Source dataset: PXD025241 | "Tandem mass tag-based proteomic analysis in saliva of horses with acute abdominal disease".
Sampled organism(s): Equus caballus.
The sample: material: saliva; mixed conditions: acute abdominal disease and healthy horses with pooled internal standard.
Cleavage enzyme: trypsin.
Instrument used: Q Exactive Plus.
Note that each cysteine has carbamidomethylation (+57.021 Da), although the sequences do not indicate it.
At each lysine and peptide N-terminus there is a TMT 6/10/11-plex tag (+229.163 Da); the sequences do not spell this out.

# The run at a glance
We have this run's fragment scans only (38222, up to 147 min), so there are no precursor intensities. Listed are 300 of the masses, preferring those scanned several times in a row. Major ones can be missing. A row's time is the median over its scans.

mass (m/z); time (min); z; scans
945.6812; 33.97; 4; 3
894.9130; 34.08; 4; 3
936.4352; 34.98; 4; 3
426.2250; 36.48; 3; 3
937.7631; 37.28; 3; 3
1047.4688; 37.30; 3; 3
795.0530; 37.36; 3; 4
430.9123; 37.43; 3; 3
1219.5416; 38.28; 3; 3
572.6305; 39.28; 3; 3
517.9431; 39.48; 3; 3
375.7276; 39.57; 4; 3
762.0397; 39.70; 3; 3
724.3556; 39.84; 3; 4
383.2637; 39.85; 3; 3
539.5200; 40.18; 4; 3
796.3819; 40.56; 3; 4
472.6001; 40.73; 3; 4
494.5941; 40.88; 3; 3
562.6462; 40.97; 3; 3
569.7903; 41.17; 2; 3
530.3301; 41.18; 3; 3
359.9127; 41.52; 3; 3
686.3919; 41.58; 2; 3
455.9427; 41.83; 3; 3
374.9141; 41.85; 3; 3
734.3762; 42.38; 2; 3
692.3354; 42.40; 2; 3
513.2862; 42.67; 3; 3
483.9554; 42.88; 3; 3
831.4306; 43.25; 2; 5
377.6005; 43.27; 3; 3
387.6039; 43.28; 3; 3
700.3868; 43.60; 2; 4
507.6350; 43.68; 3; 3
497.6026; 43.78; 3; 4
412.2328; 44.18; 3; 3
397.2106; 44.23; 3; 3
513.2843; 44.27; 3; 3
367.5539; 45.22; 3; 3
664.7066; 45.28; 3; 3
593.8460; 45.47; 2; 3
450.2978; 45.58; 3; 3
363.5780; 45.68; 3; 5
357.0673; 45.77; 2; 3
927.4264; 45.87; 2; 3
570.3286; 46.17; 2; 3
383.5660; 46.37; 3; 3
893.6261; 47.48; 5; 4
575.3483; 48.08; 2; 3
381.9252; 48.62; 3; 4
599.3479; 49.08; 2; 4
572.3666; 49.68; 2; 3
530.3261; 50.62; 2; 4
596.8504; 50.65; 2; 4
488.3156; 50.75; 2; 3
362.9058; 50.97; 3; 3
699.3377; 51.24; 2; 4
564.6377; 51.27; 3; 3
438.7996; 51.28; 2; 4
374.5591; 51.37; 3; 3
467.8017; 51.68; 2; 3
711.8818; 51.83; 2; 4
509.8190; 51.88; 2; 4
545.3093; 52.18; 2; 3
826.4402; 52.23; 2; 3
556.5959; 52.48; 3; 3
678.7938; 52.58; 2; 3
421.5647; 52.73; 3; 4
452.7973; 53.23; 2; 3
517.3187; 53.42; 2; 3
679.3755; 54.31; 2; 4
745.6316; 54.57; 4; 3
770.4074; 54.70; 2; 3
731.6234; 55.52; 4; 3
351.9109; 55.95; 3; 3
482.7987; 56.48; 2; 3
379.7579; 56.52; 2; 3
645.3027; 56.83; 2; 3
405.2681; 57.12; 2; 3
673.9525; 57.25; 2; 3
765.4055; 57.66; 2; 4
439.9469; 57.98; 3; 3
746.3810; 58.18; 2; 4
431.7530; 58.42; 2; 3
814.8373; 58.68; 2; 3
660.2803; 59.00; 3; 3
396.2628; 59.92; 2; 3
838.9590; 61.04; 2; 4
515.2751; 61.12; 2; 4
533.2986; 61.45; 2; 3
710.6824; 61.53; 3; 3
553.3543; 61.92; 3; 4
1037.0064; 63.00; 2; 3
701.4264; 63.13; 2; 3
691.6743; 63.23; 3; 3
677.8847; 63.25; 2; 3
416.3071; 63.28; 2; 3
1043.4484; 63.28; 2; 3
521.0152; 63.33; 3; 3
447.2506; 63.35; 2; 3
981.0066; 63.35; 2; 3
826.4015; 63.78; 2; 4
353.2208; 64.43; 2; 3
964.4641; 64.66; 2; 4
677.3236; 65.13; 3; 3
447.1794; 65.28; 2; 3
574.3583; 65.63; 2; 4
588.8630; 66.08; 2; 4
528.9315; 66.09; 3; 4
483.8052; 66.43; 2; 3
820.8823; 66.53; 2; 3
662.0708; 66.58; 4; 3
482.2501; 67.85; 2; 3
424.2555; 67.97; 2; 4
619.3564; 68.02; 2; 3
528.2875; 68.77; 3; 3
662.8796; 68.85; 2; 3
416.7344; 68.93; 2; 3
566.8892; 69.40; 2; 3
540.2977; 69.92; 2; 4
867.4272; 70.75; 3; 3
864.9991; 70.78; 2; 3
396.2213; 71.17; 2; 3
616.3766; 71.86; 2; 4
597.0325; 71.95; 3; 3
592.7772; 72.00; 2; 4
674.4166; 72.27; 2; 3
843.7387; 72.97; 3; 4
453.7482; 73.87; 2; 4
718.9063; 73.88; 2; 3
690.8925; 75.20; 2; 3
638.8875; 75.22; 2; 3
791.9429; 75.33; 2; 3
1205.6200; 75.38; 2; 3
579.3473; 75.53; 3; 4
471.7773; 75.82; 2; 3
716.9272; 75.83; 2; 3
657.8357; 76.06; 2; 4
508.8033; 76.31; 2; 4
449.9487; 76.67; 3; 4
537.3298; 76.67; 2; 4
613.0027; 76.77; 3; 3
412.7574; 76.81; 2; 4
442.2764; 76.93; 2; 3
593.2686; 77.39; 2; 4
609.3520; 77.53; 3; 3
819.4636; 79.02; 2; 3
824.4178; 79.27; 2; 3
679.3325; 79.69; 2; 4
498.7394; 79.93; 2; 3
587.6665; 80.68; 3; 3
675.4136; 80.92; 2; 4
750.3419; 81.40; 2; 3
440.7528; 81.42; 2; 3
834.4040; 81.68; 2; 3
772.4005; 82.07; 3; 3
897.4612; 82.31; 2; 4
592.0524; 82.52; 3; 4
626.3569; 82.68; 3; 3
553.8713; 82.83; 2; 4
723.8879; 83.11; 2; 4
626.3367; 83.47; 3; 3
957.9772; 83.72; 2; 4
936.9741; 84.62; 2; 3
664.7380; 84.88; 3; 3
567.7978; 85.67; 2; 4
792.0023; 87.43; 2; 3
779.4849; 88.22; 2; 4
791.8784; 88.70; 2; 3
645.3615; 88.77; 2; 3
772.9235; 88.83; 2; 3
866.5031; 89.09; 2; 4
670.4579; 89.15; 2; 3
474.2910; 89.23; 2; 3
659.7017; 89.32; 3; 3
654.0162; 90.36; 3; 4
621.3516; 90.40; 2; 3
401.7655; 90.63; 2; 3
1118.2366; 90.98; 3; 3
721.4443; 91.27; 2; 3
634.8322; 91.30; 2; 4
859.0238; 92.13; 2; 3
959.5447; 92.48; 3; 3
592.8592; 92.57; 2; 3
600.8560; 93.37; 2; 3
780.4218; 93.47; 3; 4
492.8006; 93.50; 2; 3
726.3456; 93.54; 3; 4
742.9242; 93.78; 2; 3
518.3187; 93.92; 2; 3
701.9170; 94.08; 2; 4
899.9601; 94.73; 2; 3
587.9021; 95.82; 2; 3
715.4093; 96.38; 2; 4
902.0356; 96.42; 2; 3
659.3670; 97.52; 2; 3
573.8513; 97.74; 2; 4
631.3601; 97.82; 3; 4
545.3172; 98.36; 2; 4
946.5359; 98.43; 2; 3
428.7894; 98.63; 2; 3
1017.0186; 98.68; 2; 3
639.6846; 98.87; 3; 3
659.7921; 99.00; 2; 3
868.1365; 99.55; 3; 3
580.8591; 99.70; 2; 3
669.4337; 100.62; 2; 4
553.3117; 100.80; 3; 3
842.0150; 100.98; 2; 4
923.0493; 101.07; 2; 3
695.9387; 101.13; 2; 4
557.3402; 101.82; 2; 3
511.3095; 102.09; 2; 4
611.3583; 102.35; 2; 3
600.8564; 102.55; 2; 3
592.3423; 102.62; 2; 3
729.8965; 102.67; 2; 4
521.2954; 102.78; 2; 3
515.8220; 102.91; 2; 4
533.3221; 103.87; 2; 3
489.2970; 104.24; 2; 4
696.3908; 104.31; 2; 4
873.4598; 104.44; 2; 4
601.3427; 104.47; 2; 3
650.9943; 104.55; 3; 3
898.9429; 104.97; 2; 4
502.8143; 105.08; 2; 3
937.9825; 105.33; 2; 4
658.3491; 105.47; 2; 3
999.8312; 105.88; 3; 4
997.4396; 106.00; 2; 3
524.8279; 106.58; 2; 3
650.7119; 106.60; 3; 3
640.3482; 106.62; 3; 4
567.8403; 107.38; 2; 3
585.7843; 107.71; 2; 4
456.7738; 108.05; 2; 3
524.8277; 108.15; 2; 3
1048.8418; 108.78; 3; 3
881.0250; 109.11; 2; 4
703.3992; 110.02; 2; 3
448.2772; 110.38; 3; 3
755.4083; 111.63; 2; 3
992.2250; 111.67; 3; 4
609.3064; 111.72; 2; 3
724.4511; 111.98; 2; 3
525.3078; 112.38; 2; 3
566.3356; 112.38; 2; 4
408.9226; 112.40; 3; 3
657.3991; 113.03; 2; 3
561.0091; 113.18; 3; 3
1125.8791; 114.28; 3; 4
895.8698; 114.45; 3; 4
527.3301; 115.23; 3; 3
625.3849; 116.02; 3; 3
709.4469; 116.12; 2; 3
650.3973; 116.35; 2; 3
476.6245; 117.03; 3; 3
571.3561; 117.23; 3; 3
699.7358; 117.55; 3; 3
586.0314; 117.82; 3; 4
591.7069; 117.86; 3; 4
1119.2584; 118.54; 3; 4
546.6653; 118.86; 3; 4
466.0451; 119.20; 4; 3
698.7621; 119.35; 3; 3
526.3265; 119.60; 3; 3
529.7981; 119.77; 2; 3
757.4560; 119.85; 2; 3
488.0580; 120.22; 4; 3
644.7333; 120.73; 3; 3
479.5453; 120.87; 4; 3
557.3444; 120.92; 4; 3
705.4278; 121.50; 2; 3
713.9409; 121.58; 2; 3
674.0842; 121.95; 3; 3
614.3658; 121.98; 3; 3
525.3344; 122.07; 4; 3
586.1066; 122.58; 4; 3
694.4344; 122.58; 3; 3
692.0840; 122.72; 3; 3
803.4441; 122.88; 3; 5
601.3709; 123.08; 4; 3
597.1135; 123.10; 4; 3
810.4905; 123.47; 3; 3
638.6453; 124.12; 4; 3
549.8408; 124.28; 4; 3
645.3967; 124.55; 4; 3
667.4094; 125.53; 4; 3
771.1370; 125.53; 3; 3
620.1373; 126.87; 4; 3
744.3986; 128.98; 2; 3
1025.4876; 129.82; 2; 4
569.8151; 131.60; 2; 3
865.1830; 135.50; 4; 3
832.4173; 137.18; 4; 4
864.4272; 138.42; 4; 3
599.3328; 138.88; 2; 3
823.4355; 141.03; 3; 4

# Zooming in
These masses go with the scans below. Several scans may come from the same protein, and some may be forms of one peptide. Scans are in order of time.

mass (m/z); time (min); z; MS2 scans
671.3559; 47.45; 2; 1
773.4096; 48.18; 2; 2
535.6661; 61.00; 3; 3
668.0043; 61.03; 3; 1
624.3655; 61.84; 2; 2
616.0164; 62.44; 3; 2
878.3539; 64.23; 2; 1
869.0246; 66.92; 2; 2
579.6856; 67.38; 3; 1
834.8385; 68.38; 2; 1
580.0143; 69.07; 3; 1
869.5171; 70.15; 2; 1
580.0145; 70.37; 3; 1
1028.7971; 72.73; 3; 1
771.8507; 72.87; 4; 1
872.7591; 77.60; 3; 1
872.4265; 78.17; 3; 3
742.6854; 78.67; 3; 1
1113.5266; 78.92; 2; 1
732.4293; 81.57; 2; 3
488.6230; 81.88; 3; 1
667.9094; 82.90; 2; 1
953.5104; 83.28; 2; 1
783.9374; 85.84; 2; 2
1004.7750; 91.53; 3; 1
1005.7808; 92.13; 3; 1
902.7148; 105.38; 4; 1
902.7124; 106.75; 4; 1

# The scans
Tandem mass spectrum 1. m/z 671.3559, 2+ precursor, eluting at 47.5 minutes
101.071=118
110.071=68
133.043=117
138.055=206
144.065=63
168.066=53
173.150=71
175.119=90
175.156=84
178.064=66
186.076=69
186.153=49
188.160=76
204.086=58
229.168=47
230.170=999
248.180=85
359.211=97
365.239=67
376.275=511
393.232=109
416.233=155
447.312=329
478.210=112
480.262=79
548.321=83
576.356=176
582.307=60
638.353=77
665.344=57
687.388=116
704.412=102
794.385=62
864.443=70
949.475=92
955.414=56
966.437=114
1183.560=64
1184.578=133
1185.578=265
Ion assignments:
Imm-Q	101.071
cleaved tag	230.170
a1	365.239
y1	376.275
b1	393.232
b2	480.262
y3	548.321
b4	665.344
b5	794.385
y7	949.475
b7	966.437
Ranking:
1. YSGQEGDK, confident
Source protein: S100 calcium binding protein A2 (A0A9L0S1U5)

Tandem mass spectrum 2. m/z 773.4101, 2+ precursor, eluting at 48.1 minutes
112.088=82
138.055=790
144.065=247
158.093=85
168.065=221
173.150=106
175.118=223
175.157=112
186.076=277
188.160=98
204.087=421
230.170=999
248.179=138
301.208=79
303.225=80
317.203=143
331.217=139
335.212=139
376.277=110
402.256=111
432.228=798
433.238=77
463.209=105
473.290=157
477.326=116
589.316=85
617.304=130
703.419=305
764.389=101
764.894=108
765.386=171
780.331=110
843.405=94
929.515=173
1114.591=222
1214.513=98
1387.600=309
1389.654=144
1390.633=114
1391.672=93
Ion assignments:
cleaved tag	230.170
b1	317.203
y1	376.277
b2	432.228
y2	477.326
a4	589.316
b4	617.304
y4	703.419
parent-NH3²⁺	764.894
b6	843.405
y6	929.515
y8	1114.591
Ranking:
1. SN(+0.98)GQPEPETK, confident
Source protein: Ig-like domain-containing protein (H9GZT5)

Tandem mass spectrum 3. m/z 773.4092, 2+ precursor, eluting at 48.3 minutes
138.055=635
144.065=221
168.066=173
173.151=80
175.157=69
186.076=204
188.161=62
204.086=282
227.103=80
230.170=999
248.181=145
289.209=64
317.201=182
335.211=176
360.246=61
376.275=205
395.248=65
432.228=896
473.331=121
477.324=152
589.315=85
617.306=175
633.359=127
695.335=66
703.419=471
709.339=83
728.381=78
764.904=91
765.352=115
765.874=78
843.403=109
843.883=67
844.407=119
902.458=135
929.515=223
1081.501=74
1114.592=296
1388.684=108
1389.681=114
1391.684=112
Same precursor as scan 2 and at about the same time. The peaks in common include scan 2's b2, b4, b6, y1, y2, y4, y6 and y8.
Ion assignments:
cleaved tag	230.170
a1	289.209
b1	317.201
y1	376.275
b2	432.228
y2	477.324
a4	589.315
b4	617.306
y4	703.419
parent-NH3²⁺	764.904
b6	843.403
y6	929.515
y8	1114.592
Ranking:
1. SN(+0.98)GQPEPETK, confident
Source protein: Ig-like domain-containing protein (H9GZT5)

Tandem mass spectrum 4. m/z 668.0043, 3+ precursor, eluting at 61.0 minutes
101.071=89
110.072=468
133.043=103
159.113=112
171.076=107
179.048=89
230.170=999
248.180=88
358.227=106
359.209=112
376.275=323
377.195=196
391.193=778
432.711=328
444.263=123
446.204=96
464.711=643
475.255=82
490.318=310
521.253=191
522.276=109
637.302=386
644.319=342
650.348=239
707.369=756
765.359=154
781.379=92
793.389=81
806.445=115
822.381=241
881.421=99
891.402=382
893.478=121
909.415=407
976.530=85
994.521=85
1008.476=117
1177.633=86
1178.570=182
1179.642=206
Ion assignments:
Imm-Q	101.071
Imm-C(cam)	133.043
cleaved tag	230.170
b1	359.209
y1	376.275
y2	490.318
b2	522.276
b3	637.302
y3	650.348
y4	707.369
b4	765.359
y5	806.445
b5	822.381
a6	881.421
b6-H2O	891.402
y6	893.478
b6	909.415
y7	994.521
b7	1008.476
Ranking:
1. EYDQGSVTSVGCNK, confident
Source protein: VWFD domain-containing protein (F6WJD5)

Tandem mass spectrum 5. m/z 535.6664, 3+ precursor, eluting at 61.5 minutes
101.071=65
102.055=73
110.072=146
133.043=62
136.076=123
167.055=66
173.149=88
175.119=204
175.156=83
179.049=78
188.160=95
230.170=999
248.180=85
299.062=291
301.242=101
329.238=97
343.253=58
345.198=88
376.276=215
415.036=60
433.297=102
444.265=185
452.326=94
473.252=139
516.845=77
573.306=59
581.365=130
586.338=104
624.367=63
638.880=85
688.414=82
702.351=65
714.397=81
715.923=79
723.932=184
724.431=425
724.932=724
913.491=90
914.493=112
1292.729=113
Ion assignments:
Imm-E	102.055
cleaved tag	230.170
a1	301.242
b1	329.238
y1	376.276
b2	444.265
y4²⁺	452.326
y5²⁺	516.845
b3	573.306
y6²⁺	581.365
y7²⁺	638.880
b4	702.351
Ranking:
1. VDEEGLKK, confident
Source protein: S100 calcium binding protein A2 (A0A9L0S1U5)

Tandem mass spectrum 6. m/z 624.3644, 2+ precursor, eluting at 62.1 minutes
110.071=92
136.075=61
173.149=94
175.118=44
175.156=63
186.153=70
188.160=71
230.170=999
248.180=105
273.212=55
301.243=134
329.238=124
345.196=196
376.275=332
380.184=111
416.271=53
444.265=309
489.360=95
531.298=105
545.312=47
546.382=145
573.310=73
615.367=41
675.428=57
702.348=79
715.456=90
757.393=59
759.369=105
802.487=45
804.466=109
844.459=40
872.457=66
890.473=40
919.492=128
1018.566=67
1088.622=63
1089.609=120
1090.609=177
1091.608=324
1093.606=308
Relative to scan 5, the neutral mass is about 357.26 Da lighter. The peaks in common include scan 5's b1, b2, b3, b4 and y1.
Ion assignments:
cleaved tag	230.170
a1	301.243
b1	329.238
y1	376.275
a2	416.271
b2	444.265
y2	489.360
a3	545.312
y3	546.382
b3	573.310
parent-H2O²⁺	615.367
y4	675.428
b4	702.348
b5	759.369
y5	804.466
a6	844.459
b6	872.457
y6	919.492
Ranking:
1. VDEEGLK, confident
Source protein: S100 calcium binding protein A2 (A0A9L0S1U5)

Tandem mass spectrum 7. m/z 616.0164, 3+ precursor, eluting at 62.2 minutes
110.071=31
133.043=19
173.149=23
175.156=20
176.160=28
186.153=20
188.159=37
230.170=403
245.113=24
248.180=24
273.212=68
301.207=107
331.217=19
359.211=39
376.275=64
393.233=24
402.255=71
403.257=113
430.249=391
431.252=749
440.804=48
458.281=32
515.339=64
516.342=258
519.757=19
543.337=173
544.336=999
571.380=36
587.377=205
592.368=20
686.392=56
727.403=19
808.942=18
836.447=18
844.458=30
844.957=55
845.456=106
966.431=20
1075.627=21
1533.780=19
Against scan 1, this peptide measures about 504.33 Da heavier. The peaks in common include that scan's b1, b7 and y1.
Ion assignments:
cleaved tag	230.170
y1	376.275
b1	393.233
y3²⁺	440.804
y9²⁺	727.403
b7	966.431
Ranking:
1. YSGQEGDKFK, fairly confident
Source protein: S100 calcium binding protein A2 (A0A9L0S1U5)

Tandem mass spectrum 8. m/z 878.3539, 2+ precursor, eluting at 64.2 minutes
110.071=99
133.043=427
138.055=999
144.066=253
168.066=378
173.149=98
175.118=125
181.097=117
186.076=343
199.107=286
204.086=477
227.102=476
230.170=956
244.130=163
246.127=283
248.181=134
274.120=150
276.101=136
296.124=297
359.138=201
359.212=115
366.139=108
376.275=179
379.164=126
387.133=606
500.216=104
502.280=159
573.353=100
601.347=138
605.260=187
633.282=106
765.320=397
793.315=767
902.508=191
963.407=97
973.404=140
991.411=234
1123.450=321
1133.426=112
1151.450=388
Ion assignments:
Imm-C(cam)	133.043
cleaved tag	230.170
int CPT	359.138
b1	359.212
y3	379.164
int CPE	387.133
int PECL	500.216
y5	605.260
b4	633.282
a5	765.320
b5	793.315
b7-H2O	973.404
b7	991.411
a8	1123.450
b8-H2O	1133.426
b8	1151.450
Ranking:
1. ECGGCPTCPECLS, confident
Source protein: Ig-like domain-containing protein (H9GZT5)

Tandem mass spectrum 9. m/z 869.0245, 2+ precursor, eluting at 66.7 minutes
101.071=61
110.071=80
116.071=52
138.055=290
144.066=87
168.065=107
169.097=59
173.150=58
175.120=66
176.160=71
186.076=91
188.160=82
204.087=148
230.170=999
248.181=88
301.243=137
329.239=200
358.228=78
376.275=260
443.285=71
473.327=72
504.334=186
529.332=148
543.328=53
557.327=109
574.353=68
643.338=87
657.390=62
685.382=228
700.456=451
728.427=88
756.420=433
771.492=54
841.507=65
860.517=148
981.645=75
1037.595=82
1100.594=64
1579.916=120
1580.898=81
Ion assignments:
Imm-Q	101.071
int PA	169.097
cleaved tag	230.170
a1	301.243
b1	329.239
y1	376.275
b2	443.285
y2	504.334
a3	529.332
b3	557.327
a4	657.390
b4	685.382
y4	700.456
a5	728.427
b5	756.420
y5	771.492
parent-NH3²⁺	860.517
b8	1037.595
Ranking:
1. VNNQALPAPVQK, confident
Source protein: Ig-like domain-containing protein (H9GZT5)

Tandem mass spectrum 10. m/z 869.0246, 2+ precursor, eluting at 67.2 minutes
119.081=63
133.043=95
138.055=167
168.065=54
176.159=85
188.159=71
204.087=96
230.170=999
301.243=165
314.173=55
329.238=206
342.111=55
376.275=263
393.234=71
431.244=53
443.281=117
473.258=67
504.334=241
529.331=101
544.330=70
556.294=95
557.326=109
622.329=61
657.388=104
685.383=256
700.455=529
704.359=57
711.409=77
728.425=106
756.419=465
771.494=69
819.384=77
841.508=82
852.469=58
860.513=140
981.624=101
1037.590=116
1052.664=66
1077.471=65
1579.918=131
Same precursor as scan 9. Recurring here: scan 9's b3, b4, b5, b8, y1, y2, y4 and y5.
Ion assignments:
cleaved tag	230.170
a1	301.243
b1	329.238
y1	376.275
b2	443.281
y2	504.334
a3	529.331
b3	557.326
a4	657.388
b4	685.383
y4	700.455
a5	728.425
b5	756.419
y5	771.494
b6-NH3	852.469
parent-NH3²⁺	860.513
y7	981.624
b8	1037.590
y8	1052.664
Ranking:
1. VNNQALPAPVQK, confident
Source protein: Ig-like domain-containing protein (H9GZT5)

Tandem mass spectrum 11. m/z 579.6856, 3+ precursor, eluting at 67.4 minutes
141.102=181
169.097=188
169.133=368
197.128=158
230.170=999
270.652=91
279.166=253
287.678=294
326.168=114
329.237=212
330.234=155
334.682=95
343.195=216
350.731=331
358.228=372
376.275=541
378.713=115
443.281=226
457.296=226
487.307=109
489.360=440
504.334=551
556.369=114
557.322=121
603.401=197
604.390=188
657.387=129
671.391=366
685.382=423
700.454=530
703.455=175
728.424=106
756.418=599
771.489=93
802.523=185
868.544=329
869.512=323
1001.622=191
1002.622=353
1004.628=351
Same neutral mass as scan 10, at another charge and at about the same time. Recurring here: that scan's b2, b3, b4, b5, y1, y2, y4 and y5.
Ion assignments:
int PA-CO	141.102
int PA	169.097
int PV-CO	169.133
int PV	197.128
cleaved tag	230.170
b1	329.237
y4²⁺	350.731
y1	376.275
b2	443.281
y2-NH3	487.307
y2	504.334
b3	557.322
y3	603.401
a4	657.387
b4	685.382
y4	700.454
a5	728.424
b5	756.418
y5	771.489
y6	868.544
Ranking:
1. VNNQALPAPVQK, confident
Source protein: Ig-like domain-containing protein (H9GZT5)

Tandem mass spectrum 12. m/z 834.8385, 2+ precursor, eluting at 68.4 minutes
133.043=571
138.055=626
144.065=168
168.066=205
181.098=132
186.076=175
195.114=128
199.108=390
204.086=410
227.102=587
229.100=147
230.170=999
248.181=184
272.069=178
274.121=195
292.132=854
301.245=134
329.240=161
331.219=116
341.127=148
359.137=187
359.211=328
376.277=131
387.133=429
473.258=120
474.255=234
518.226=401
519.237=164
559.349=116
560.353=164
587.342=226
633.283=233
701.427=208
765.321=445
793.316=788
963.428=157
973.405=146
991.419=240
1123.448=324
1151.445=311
Relative to scan 8, this peptide measures about 87.03 Da lighter. Recurring here: scan 8's b1, b4, b5, b7 and b8. Shifted by that mass: that scan's y3 to 292.132 (y2 here), y5 to 518.226 (y4 here).
Ion assignments:
Imm-C(cam)	133.043
cleaved tag	230.170
y2-H2O	274.121
y2	292.132
a1	331.219
int CPT-H2O	341.127
int CPT	359.137
b1	359.211
int CPE	387.133
y4	518.226
b2	519.237
b4	633.283
a5	765.321
b5	793.316
b7-H2O	973.405
b7	991.419
a8	1123.448
b8	1151.445
Ranking:
1. ECGGCPTCPECL, confident
Source protein: Ig-like domain-containing protein (H9GZT5)

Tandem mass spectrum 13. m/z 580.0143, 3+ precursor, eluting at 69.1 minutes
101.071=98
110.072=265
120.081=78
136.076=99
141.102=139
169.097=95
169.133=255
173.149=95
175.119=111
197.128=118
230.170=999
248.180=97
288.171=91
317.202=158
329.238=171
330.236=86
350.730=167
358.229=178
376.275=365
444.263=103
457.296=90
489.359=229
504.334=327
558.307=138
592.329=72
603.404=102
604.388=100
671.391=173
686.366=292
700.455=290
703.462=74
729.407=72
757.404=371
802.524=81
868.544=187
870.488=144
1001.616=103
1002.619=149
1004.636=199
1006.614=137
Relative to scan 11, this peptide measures about 0.99 Da heavier. The peaks in common include scan 11's b1, y1, y2, y3, y4, y4²⁺ and y6. Shifted by that mass: that scan's b2 to 444.263, b3 to 558.307, b4 to 686.366, b5 to 757.404.
Ion assignments:
Imm-Q	101.071
cleaved tag	230.170
b1	329.238
y4²⁺	350.730
y1	376.275
b2	444.263
y2	504.334
b3	558.307
y3	603.404
b4	686.366
y4	700.455
a5	729.407
b5	757.404
y6	868.544
b6	870.488
Ranking:
1. VN(+0.98)NQALPAPVQK, fairly confident
2. VNN(+0.98)QALPAPVQK, doubtful
Source protein: Ig-like domain-containing protein (H9GZT5)

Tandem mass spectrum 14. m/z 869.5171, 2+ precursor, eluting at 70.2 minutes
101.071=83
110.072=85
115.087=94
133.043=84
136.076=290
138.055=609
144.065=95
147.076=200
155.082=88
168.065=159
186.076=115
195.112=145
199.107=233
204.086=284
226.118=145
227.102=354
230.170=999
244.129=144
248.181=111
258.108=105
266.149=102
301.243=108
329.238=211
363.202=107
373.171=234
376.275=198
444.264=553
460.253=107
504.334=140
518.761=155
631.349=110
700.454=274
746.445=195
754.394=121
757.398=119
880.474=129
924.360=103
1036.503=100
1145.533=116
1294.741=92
Same neutral mass as scan 13, in a different charge state. The peaks in common include scan 13's b1, b2, b5, y1, y2 and y4.
Ion assignments:
Imm-Q	101.071
cleaved tag	230.170
int PAP	266.149
a1	301.243
b1	329.238
y1	376.275
b2	444.264
y2	504.334
y4	700.454
b5	757.398
Ranking:
1. VN(+0.98)NQALPAPVQK, confident
Source protein: Ig-like domain-containing protein (H9GZT5)

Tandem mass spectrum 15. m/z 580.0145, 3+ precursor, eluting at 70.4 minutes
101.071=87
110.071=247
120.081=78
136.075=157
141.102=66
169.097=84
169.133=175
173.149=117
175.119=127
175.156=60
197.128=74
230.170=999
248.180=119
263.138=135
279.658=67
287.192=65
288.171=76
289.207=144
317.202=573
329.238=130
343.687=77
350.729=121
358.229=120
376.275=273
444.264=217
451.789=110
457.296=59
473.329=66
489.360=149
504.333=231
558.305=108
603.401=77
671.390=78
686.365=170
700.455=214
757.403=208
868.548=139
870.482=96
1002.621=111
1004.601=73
Same precursor as scan 13. The peaks in common include scan 13's b5, b6, y1, y2, y3, y4, y4²⁺ and y6.
Ion assignments:
Imm-Q	101.071
cleaved tag	230.170
b1	329.238
y4²⁺	350.729
y1	376.275
b2	444.264
y2	504.333
b3	558.305
y3	603.401
b4	686.365
y4	700.455
b5	757.403
y6	868.548
b6	870.482
Ranking:
1. VN(+0.98)NQALPAPVQK, fairly confident
Source protein: Ig-like domain-containing protein (H9GZT5)

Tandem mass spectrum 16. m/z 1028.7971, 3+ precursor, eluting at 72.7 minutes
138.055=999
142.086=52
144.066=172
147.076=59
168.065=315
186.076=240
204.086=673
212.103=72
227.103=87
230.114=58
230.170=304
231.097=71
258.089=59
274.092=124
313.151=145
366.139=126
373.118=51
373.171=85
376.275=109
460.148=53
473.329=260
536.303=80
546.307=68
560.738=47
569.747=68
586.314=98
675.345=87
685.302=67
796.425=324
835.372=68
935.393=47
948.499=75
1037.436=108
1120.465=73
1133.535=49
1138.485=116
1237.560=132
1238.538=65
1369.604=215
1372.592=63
Ion assignments:
cleaved tag	230.170
int PCD	373.118
y1	376.275
int PCDS	460.148
y2	536.303
b3	546.307
b4	675.345
y9²⁺	685.302
y4	796.425
b5	835.372
b7	1037.436
b8-H2O	1120.465
b8	1138.485
b9	1237.560
y9	1369.604
Ranking:
1. TSQECSDTVTQTFPCDSNPYCK at M+1, fairly confident
Source protein: VWFD domain-containing protein (F6WJD5)

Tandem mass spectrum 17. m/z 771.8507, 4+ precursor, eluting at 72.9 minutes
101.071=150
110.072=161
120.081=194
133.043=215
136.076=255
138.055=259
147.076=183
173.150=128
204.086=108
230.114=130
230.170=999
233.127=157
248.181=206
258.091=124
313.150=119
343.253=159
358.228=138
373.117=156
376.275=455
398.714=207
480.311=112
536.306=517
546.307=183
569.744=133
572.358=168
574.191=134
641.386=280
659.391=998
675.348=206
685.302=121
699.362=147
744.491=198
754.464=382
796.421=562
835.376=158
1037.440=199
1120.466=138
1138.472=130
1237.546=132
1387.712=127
Ion assignments:
Imm-Q	101.071
Imm-F	120.081
Imm-C(cam)	133.043
Imm-Y	136.076
cleaved tag	230.170
int PCD	373.117
y1	376.275
y4²⁺	398.714
y2	536.306
b3	546.307
int PCDSN	574.191
b4	675.348
y9²⁺	685.302
y3	699.362
y4	796.421
b5	835.376
b7	1037.440
b8-H2O	1120.466
b8	1138.472
b9	1237.546
Ranking:
1. TSQECSDTVTQTFPCDSNPYCK at M+1, confident
Source protein: VWFD domain-containing protein (F6WJD5)

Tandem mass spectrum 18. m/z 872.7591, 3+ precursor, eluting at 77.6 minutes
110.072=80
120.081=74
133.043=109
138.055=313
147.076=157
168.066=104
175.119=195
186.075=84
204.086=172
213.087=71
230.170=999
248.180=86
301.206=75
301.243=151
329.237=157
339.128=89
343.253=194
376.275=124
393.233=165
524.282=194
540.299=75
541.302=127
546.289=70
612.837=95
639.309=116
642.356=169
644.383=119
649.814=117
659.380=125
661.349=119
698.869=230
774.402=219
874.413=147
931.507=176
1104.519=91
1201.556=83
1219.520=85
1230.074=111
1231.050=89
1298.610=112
Ion assignments:
Imm-F	120.081
Imm-C(cam)	133.043
y1	175.119
cleaved tag	230.170
a1	301.243
b1	329.237
y4	524.282
b3	546.289
y8²⁺	612.837
y5	639.309
b4	659.380
y9-H2O²⁺	661.349
y10²⁺	698.869
b8	1104.519
b9	1219.520
Ranking:
1. VCGLCGNNN(+0.98)GDLKDDFTTR at M+1, fairly confident
Source protein: VWFD domain-containing protein (F6WJD5)

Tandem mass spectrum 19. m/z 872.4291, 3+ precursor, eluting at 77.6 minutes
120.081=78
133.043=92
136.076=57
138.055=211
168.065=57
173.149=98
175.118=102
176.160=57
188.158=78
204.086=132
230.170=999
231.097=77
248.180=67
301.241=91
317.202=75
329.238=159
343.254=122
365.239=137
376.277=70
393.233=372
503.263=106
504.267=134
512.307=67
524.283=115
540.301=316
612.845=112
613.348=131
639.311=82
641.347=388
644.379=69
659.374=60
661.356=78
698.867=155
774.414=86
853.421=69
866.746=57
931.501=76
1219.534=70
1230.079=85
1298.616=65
Ion assignments:
Imm-F	120.081
Imm-C(cam)	133.043
y1	175.118
cleaved tag	230.170
a1	301.241
b1	329.238
y4	524.283
y8²⁺	612.845
y8²⁺ M+1	613.348
y5	639.311
b4	659.374
y9-H2O²⁺	661.356
y10²⁺	698.867
parent-NH3³⁺	866.746
b9	1219.534
Ranking:
1. VCGLCGNNN(+0.98)GDLKDDFTTR, tentative
2. VCGLCGNNNGDLKDDFTTR at M+1, doubtful
Source protein: VWFD domain-containing protein (F6WJD5), if the peptide is right

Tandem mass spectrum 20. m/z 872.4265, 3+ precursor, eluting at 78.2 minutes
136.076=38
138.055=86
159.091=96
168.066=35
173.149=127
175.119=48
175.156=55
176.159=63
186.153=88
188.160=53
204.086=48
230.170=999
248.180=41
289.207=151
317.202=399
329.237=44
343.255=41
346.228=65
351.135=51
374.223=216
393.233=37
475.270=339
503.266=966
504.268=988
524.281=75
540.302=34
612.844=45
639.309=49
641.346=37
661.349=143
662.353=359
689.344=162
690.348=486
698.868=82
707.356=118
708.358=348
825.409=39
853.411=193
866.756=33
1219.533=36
Ion assignments:
y1	175.119
cleaved tag	230.170
b1	329.237
y4	524.281
y8²⁺	612.844
y5	639.309
y9-H2O²⁺	661.349
y10-NH3²⁺	690.348
y10²⁺	698.868
parent-NH3³⁺	866.756
b9	1219.533
Ranking:
1. VCGLCGNNN(+0.98)GDLKDDFTTR, leaning
2. VCGLCGNN(+0.98)NGDLKDDFTTR, doubtful
3. VCGLCGN(+0.98)NNGDLKDDFTTR, doubtful
Source protein: VWFD domain-containing protein (F6WJD5), if the peptide is right

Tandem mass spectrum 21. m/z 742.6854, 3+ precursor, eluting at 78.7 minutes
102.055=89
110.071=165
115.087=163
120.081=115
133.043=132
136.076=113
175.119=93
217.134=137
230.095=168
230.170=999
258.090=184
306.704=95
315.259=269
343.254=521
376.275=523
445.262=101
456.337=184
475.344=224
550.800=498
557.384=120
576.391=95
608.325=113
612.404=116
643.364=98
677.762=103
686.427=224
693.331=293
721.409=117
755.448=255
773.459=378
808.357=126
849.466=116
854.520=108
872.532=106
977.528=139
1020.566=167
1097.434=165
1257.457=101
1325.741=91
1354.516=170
Ion assignments:
Imm-E	102.055
Imm-C(cam)	133.043
y1	175.119
int PC-CO	230.095
cleaved tag	230.170
int PC	258.090
a1	315.259
b1	343.254
b2	456.337
b3	557.384
y11²⁺	677.762
b4	686.427
y6	693.331
b5-H2O	755.448
b5	773.459
y7	808.357
b6-H2O	854.520
b6	872.532
y9	1097.434
y10	1257.457
y11	1354.516
Ranking:
1. ILTESVPCCEDGLTCSR, confident
Source protein: VWFD domain-containing protein (F6WJD5)

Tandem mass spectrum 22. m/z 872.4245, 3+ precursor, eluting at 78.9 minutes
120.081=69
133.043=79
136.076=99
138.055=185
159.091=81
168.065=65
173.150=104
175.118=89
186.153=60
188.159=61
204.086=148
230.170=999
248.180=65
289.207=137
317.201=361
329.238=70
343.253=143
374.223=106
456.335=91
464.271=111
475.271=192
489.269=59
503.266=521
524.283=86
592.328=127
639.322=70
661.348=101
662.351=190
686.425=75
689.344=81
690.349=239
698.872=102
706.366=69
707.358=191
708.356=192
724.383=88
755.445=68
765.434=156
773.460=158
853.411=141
Ion assignments:
Imm-F	120.081
Imm-C(cam)	133.043
y1	175.118
cleaved tag	230.170
b1	329.238
b2	489.269
y4	524.283
y5	639.322
y9-H2O²⁺	661.348
y10-NH3²⁺	690.349
y10²⁺	698.872
Ranking:
1. VCGLCGNNN(+0.98)GDLKDDFTTR, tentative
2. VCGLCGNN(+0.98)NGDLKDDFTTR, doubtful
3. VCGLCGN(+0.98)NNGDLKDDFTTR, doubtful
Source protein: VWFD domain-containing protein (F6WJD5), if the peptide is right

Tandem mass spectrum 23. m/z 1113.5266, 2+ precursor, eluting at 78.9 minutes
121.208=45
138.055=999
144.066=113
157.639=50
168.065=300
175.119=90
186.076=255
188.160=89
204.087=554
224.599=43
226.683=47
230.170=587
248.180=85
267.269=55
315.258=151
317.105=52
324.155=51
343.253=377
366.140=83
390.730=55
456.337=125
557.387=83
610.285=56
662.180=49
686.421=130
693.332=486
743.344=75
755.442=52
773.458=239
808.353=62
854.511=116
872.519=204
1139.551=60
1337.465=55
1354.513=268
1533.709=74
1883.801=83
The same neutral mass as scan 21, at another charge and at about the same time. Shared peaks include scan 21's b3, b4, b5, b6, y1, y6, y7 and y11.
Ion assignments:
y1	175.119
cleaved tag	230.170
a1	315.258
b1	343.253
b2	456.337
b3	557.387
b4	686.421
y6	693.332
b5-H2O	755.442
b5	773.458
y7	808.353
b6-H2O	854.511
b6	872.519
y11	1354.513
b11	1533.709
y16	1883.801
Ranking:
1. ILTESVPCCEDGLTCSR, confident
Source protein: VWFD domain-containing protein (F6WJD5)

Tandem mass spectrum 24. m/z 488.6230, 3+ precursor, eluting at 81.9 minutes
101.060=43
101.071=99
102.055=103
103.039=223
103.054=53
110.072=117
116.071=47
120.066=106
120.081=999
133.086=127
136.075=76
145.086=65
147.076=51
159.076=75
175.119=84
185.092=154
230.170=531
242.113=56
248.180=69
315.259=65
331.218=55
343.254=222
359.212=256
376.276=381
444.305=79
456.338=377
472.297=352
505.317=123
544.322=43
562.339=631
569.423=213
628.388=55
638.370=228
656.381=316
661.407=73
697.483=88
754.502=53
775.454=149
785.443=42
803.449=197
Ion assignments:
Imm-E	102.055
Imm-F	120.081
int PS	185.092
cleaved tag	230.170
a1	331.218
b1	359.212
y1	376.276
a2	444.305
b2	472.297
y2	505.317
y3	562.339
a4	628.388
b4-H2O	638.370
b4	656.381
y4	661.407
a5	775.454
b5-H2O	785.443
b5	803.449
Ranking:
1. ELPSFVGEK, confident
Source protein: S100 calcium binding protein A2 (A0A9L0S1U5)

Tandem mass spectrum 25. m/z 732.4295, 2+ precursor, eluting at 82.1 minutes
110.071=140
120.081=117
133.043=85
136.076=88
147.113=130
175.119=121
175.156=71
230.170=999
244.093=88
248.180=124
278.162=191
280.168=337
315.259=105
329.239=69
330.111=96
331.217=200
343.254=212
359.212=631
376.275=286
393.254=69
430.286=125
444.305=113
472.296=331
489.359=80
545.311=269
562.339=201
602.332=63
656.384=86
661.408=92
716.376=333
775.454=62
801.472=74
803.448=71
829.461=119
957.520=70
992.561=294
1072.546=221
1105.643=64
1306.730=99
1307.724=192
Same neutral mass as scan 24, in a different charge state and at about the same time. Recurring here: that scan's b1, b2, b4, b5, y1, y3 and y4.
Ion assignments:
Imm-F	120.081
cleaved tag	230.170
a1	331.217
b1	359.212
y1	376.275
a2	444.305
b2	472.296
y3-NH3	545.311
y3	562.339
b4	656.384
y4	661.408
a5	775.454
b5	803.448
y7	992.561
y8	1105.643
Ranking:
1. ELPSFVGEK, confident
Source protein: S100 calcium binding protein A2 (A0A9L0S1U5)

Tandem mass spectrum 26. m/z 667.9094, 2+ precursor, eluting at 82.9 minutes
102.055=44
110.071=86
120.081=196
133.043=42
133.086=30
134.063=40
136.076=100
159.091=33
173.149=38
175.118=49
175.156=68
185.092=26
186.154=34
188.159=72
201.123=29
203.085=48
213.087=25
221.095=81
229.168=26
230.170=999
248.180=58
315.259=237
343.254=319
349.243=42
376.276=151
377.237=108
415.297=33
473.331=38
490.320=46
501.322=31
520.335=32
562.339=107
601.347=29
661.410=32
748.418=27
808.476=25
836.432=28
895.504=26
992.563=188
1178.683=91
Compared with scan 25, the neutral mass is about 129.04 Da lighter. The peaks in common include that scan's y1, y3, y4 and y7. Shifted by that mass: scan 25's b2 to 343.254 (b1 here).
Ion assignments:
Imm-E	102.055
Imm-F	120.081
cleaved tag	230.170
a1	315.259
b1	343.254
y1	376.276
y3	562.339
y4	661.410
y5	808.476
y6	895.504
y7	992.563
Ranking:
1. LPSFVGEK, confident
Source protein: S100 calcium binding protein A2 (A0A9L0S1U5)

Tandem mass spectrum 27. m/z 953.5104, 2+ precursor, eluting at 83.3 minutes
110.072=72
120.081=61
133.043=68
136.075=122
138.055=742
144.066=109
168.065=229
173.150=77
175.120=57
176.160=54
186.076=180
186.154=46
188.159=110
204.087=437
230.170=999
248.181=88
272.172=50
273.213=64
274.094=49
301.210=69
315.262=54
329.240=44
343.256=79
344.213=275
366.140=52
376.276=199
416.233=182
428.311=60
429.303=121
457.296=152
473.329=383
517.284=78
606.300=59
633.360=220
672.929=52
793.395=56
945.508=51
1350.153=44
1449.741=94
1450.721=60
Ion assignments:
Imm-F	120.081
Imm-C(cam)	133.043
cleaved tag	230.170
b1	344.213
y1	376.276
a2	429.303
b2	457.296
y3	633.360
y10	1449.741
Ranking:
1. NIPSFEENLPCK, tentative
Source protein: VWFD domain-containing protein (F6WJD5), if the peptide is right

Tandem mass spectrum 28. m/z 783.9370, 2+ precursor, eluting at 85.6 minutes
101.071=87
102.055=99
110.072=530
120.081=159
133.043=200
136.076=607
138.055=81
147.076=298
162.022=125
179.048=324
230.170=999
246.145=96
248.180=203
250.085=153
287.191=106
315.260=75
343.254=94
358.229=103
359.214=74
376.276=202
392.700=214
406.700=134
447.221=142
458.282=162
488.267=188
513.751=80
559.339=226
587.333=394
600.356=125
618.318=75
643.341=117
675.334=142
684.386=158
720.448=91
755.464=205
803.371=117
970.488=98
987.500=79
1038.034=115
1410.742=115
Ion assignments:
Imm-E	102.055
Imm-F	120.081
cleaved tag	230.170
b1	287.191
b2	358.229
y1	376.276
b4	600.356
b8-H2O	987.500
Ranking:
1. GALEFGNSWK, leaning
Source protein: VWFD domain-containing protein (F6WJD5), if the peptide is right

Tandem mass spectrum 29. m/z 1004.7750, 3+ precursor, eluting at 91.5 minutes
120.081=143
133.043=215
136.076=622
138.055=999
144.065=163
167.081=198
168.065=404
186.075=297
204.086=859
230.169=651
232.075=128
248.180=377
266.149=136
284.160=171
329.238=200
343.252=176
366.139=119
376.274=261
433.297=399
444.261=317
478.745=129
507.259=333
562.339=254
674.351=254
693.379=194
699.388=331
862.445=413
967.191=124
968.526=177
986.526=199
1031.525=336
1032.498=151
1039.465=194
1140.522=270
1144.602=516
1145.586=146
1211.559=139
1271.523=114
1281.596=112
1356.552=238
Ion assignments:
Imm-C(cam)	133.043
Imm-Y	136.076
cleaved tag	230.169
b1	329.238
y1	376.274
y2	433.297
b2	444.261
y3	562.339
y4	693.379
b5	699.388
b6	862.445
y7	1039.465
b8	1140.522
b9	1211.559
Ranking:
1. VDPSAYYDACIEEACACDMEGK, confident
Source protein: VWFD domain-containing protein (F6WJD5)

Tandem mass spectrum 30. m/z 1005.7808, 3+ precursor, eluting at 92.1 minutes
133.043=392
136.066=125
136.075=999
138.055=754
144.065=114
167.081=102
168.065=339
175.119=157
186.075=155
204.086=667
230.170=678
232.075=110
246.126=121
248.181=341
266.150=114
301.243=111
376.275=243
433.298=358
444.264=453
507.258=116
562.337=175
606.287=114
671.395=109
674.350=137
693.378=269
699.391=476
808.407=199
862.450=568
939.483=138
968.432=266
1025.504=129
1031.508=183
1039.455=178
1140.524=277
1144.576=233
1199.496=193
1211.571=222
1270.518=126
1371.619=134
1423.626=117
Ion assignments:
Imm-C(cam)	133.043
Imm-Y	136.075
cleaved tag	230.170
int AC	232.075
a1	301.243
y1	376.275
y2	433.298
b2	444.264
y3	562.337
y4	693.378
b5	699.391
y5	808.407
b6	862.450
y6	968.432
b7	1025.504
y7	1039.455
b8	1140.524
y8	1199.496
b9	1211.571
y9	1270.518
b10	1371.619
Ranking:
1. VDPSAYYDACIEEACACDMEGK at M+3, confident
Source protein: VWFD domain-containing protein (F6WJD5)

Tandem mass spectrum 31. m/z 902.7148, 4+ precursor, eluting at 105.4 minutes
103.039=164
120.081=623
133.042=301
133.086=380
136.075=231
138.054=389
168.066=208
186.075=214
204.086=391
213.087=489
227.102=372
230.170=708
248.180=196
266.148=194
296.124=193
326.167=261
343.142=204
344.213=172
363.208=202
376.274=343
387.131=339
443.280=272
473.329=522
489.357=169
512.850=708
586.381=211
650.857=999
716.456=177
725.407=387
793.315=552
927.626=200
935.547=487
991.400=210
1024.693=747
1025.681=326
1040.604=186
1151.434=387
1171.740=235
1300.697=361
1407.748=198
Compared with scan 8, the neutral mass is about 1852.14 Da heavier. Recurring here: that scan's b5, b7 and b8.
Ion assignments:
Imm-F	120.081
Imm-C(cam)	133.042
cleaved tag	230.170
y1	376.274
int CPE	387.131
y2	473.329
y5²⁺	512.850
y6²⁺	586.381
y8²⁺	716.456
b5	793.315
y4	927.626
b7	991.400
y5	1024.693
b8	1151.434
y6	1171.740
y19-NH3²⁺	1300.697
Ranking:
1. ECGGCPTCPECLSVGPSVFIFPPKPK, fairly confident
Source protein: Ig-like domain-containing protein (H9GZT5)

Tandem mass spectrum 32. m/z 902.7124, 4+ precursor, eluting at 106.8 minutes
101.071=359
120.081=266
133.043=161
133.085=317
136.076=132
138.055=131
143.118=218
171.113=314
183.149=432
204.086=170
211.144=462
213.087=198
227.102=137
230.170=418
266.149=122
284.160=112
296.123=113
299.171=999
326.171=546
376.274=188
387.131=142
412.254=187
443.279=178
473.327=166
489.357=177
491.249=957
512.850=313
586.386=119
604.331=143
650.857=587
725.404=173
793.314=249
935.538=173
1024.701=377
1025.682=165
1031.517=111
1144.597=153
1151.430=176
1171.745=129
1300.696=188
The same precursor as scan 31. Shared peaks include scan 31's b5, b8, y1, y2, y5, y5²⁺, y6 and y6²⁺.
Ion assignments:
Imm-F	120.081
Imm-C(cam)	133.043
cleaved tag	230.170
int PSV-H2O	266.149
int PSV	284.160
y1	376.274
int CPE	387.131
y2	473.327
a2	491.249
y5²⁺	512.850
y6²⁺	586.386
b5	793.314
y5	1024.701
b8	1151.430
y6	1171.745
y19-NH3²⁺	1300.696
Ranking:
1. ECGGCPTCPECLSVGPSVFIFPPKPK, tentative
Source protein: Ig-like domain-containing protein (H9GZT5), if the peptide is right

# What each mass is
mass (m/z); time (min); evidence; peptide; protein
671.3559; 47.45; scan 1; YSGQEGDK; S100 calcium binding protein A2 (A0A9L0S1U5)
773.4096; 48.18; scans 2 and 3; SN(+0.98)GQPEPETK; Ig-like domain-containing protein (H9GZT5)
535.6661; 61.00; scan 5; VDEEGLKK; S100 calcium binding protein A2 (A0A9L0S1U5)
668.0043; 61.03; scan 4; EYDQGSVTSVGCNK; VWFD domain-containing protein (F6WJD5)
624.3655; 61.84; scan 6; VDEEGLK; S100 calcium binding protein A2 (A0A9L0S1U5)
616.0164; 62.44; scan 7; YSGQEGDKFK; S100 calcium binding protein A2 (A0A9L0S1U5)
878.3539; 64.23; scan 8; ECGGCPTCPECLS; Ig-like domain-containing protein (H9GZT5)
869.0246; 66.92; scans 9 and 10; VNNQALPAPVQK; Ig-like domain-containing protein (H9GZT5)
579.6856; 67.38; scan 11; VNNQALPAPVQK; Ig-like domain-containing protein (H9GZT5)
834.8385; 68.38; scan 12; ECGGCPTCPECL; Ig-like domain-containing protein (H9GZT5)
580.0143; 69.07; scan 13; VN(+0.98)NQALPAPVQK (site uncertain); Ig-like domain-containing protein (H9GZT5)
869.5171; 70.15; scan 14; VN(+0.98)NQALPAPVQK; Ig-like domain-containing protein (H9GZT5)
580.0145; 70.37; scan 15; VN(+0.98)NQALPAPVQK; Ig-like domain-containing protein (H9GZT5)
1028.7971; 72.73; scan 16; TSQECSDTVTQTFPCDSNPYCK at M+1; VWFD domain-containing protein (F6WJD5)
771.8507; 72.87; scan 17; TSQECSDTVTQTFPCDSNPYCK at M+1; VWFD domain-containing protein (F6WJD5)
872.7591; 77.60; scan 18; VCGLCGNNN(+0.98)GDLKDDFTTR at M+1; VWFD domain-containing protein (F6WJD5)
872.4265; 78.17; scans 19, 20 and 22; VCGLCGNNN(+0.98)GDLKDDFTTR (uncertain); VWFD domain-containing protein (F6WJD5), if the peptide is right
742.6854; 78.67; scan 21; ILTESVPCCEDGLTCSR; VWFD domain-containing protein (F6WJD5)
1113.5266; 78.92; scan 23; ILTESVPCCEDGLTCSR; VWFD domain-containing protein (F6WJD5)
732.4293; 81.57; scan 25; ELPSFVGEK; S100 calcium binding protein A2 (A0A9L0S1U5)
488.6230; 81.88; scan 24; ELPSFVGEK; S100 calcium binding protein A2 (A0A9L0S1U5)
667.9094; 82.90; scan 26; LPSFVGEK; S100 calcium binding protein A2 (A0A9L0S1U5)
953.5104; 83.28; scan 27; NIPSFEENLPCK (only a guess); VWFD domain-containing protein (F6WJD5), if the peptide is right
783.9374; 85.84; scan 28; GALEFGNSWK (uncertain); VWFD domain-containing protein (F6WJD5), if the peptide is right
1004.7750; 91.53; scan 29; VDPSAYYDACIEEACACDMEGK; VWFD domain-containing protein (F6WJD5)
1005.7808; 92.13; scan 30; VDPSAYYDACIEEACACDMEGK at M+3; VWFD domain-containing protein (F6WJD5)
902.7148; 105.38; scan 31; ECGGCPTCPECLSVGPSVFIFPPKPK; Ig-like domain-containing protein (H9GZT5)
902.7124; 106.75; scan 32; ECGGCPTCPECLSVGPSVFIFPPKPK (uncertain); Ig-like domain-containing protein (H9GZT5), if the peptide is right

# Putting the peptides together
- Scans 1, 5, 6, 7, 24, 25 and 26: 6 peptides of S100 calcium binding protein A2 (A0A9L0S1U5). These scans cover residues 165-174 and 187-203 of its 243 residues.
- Scans 2, 3, 8, 9, 10, 11, 12, 13, 14, 15 and 31: 5 peptides of Ig-like domain-containing protein (H9GZT5). These scans cover residues 198-223, 298-309 and 358-367 of its 493 residues. Scan 32 may belong here too.
- Scans 4, 16, 17, 18, 21, 23, 29 and 30: 5 peptides of VWFD domain-containing protein (F6WJD5). These scans cover residues 805-818, 877-893, 968-986, 1003-1024 and 1046-1067 of its 1719 residues. Scans 19, 20, 22, 27 and 28 may belong here too.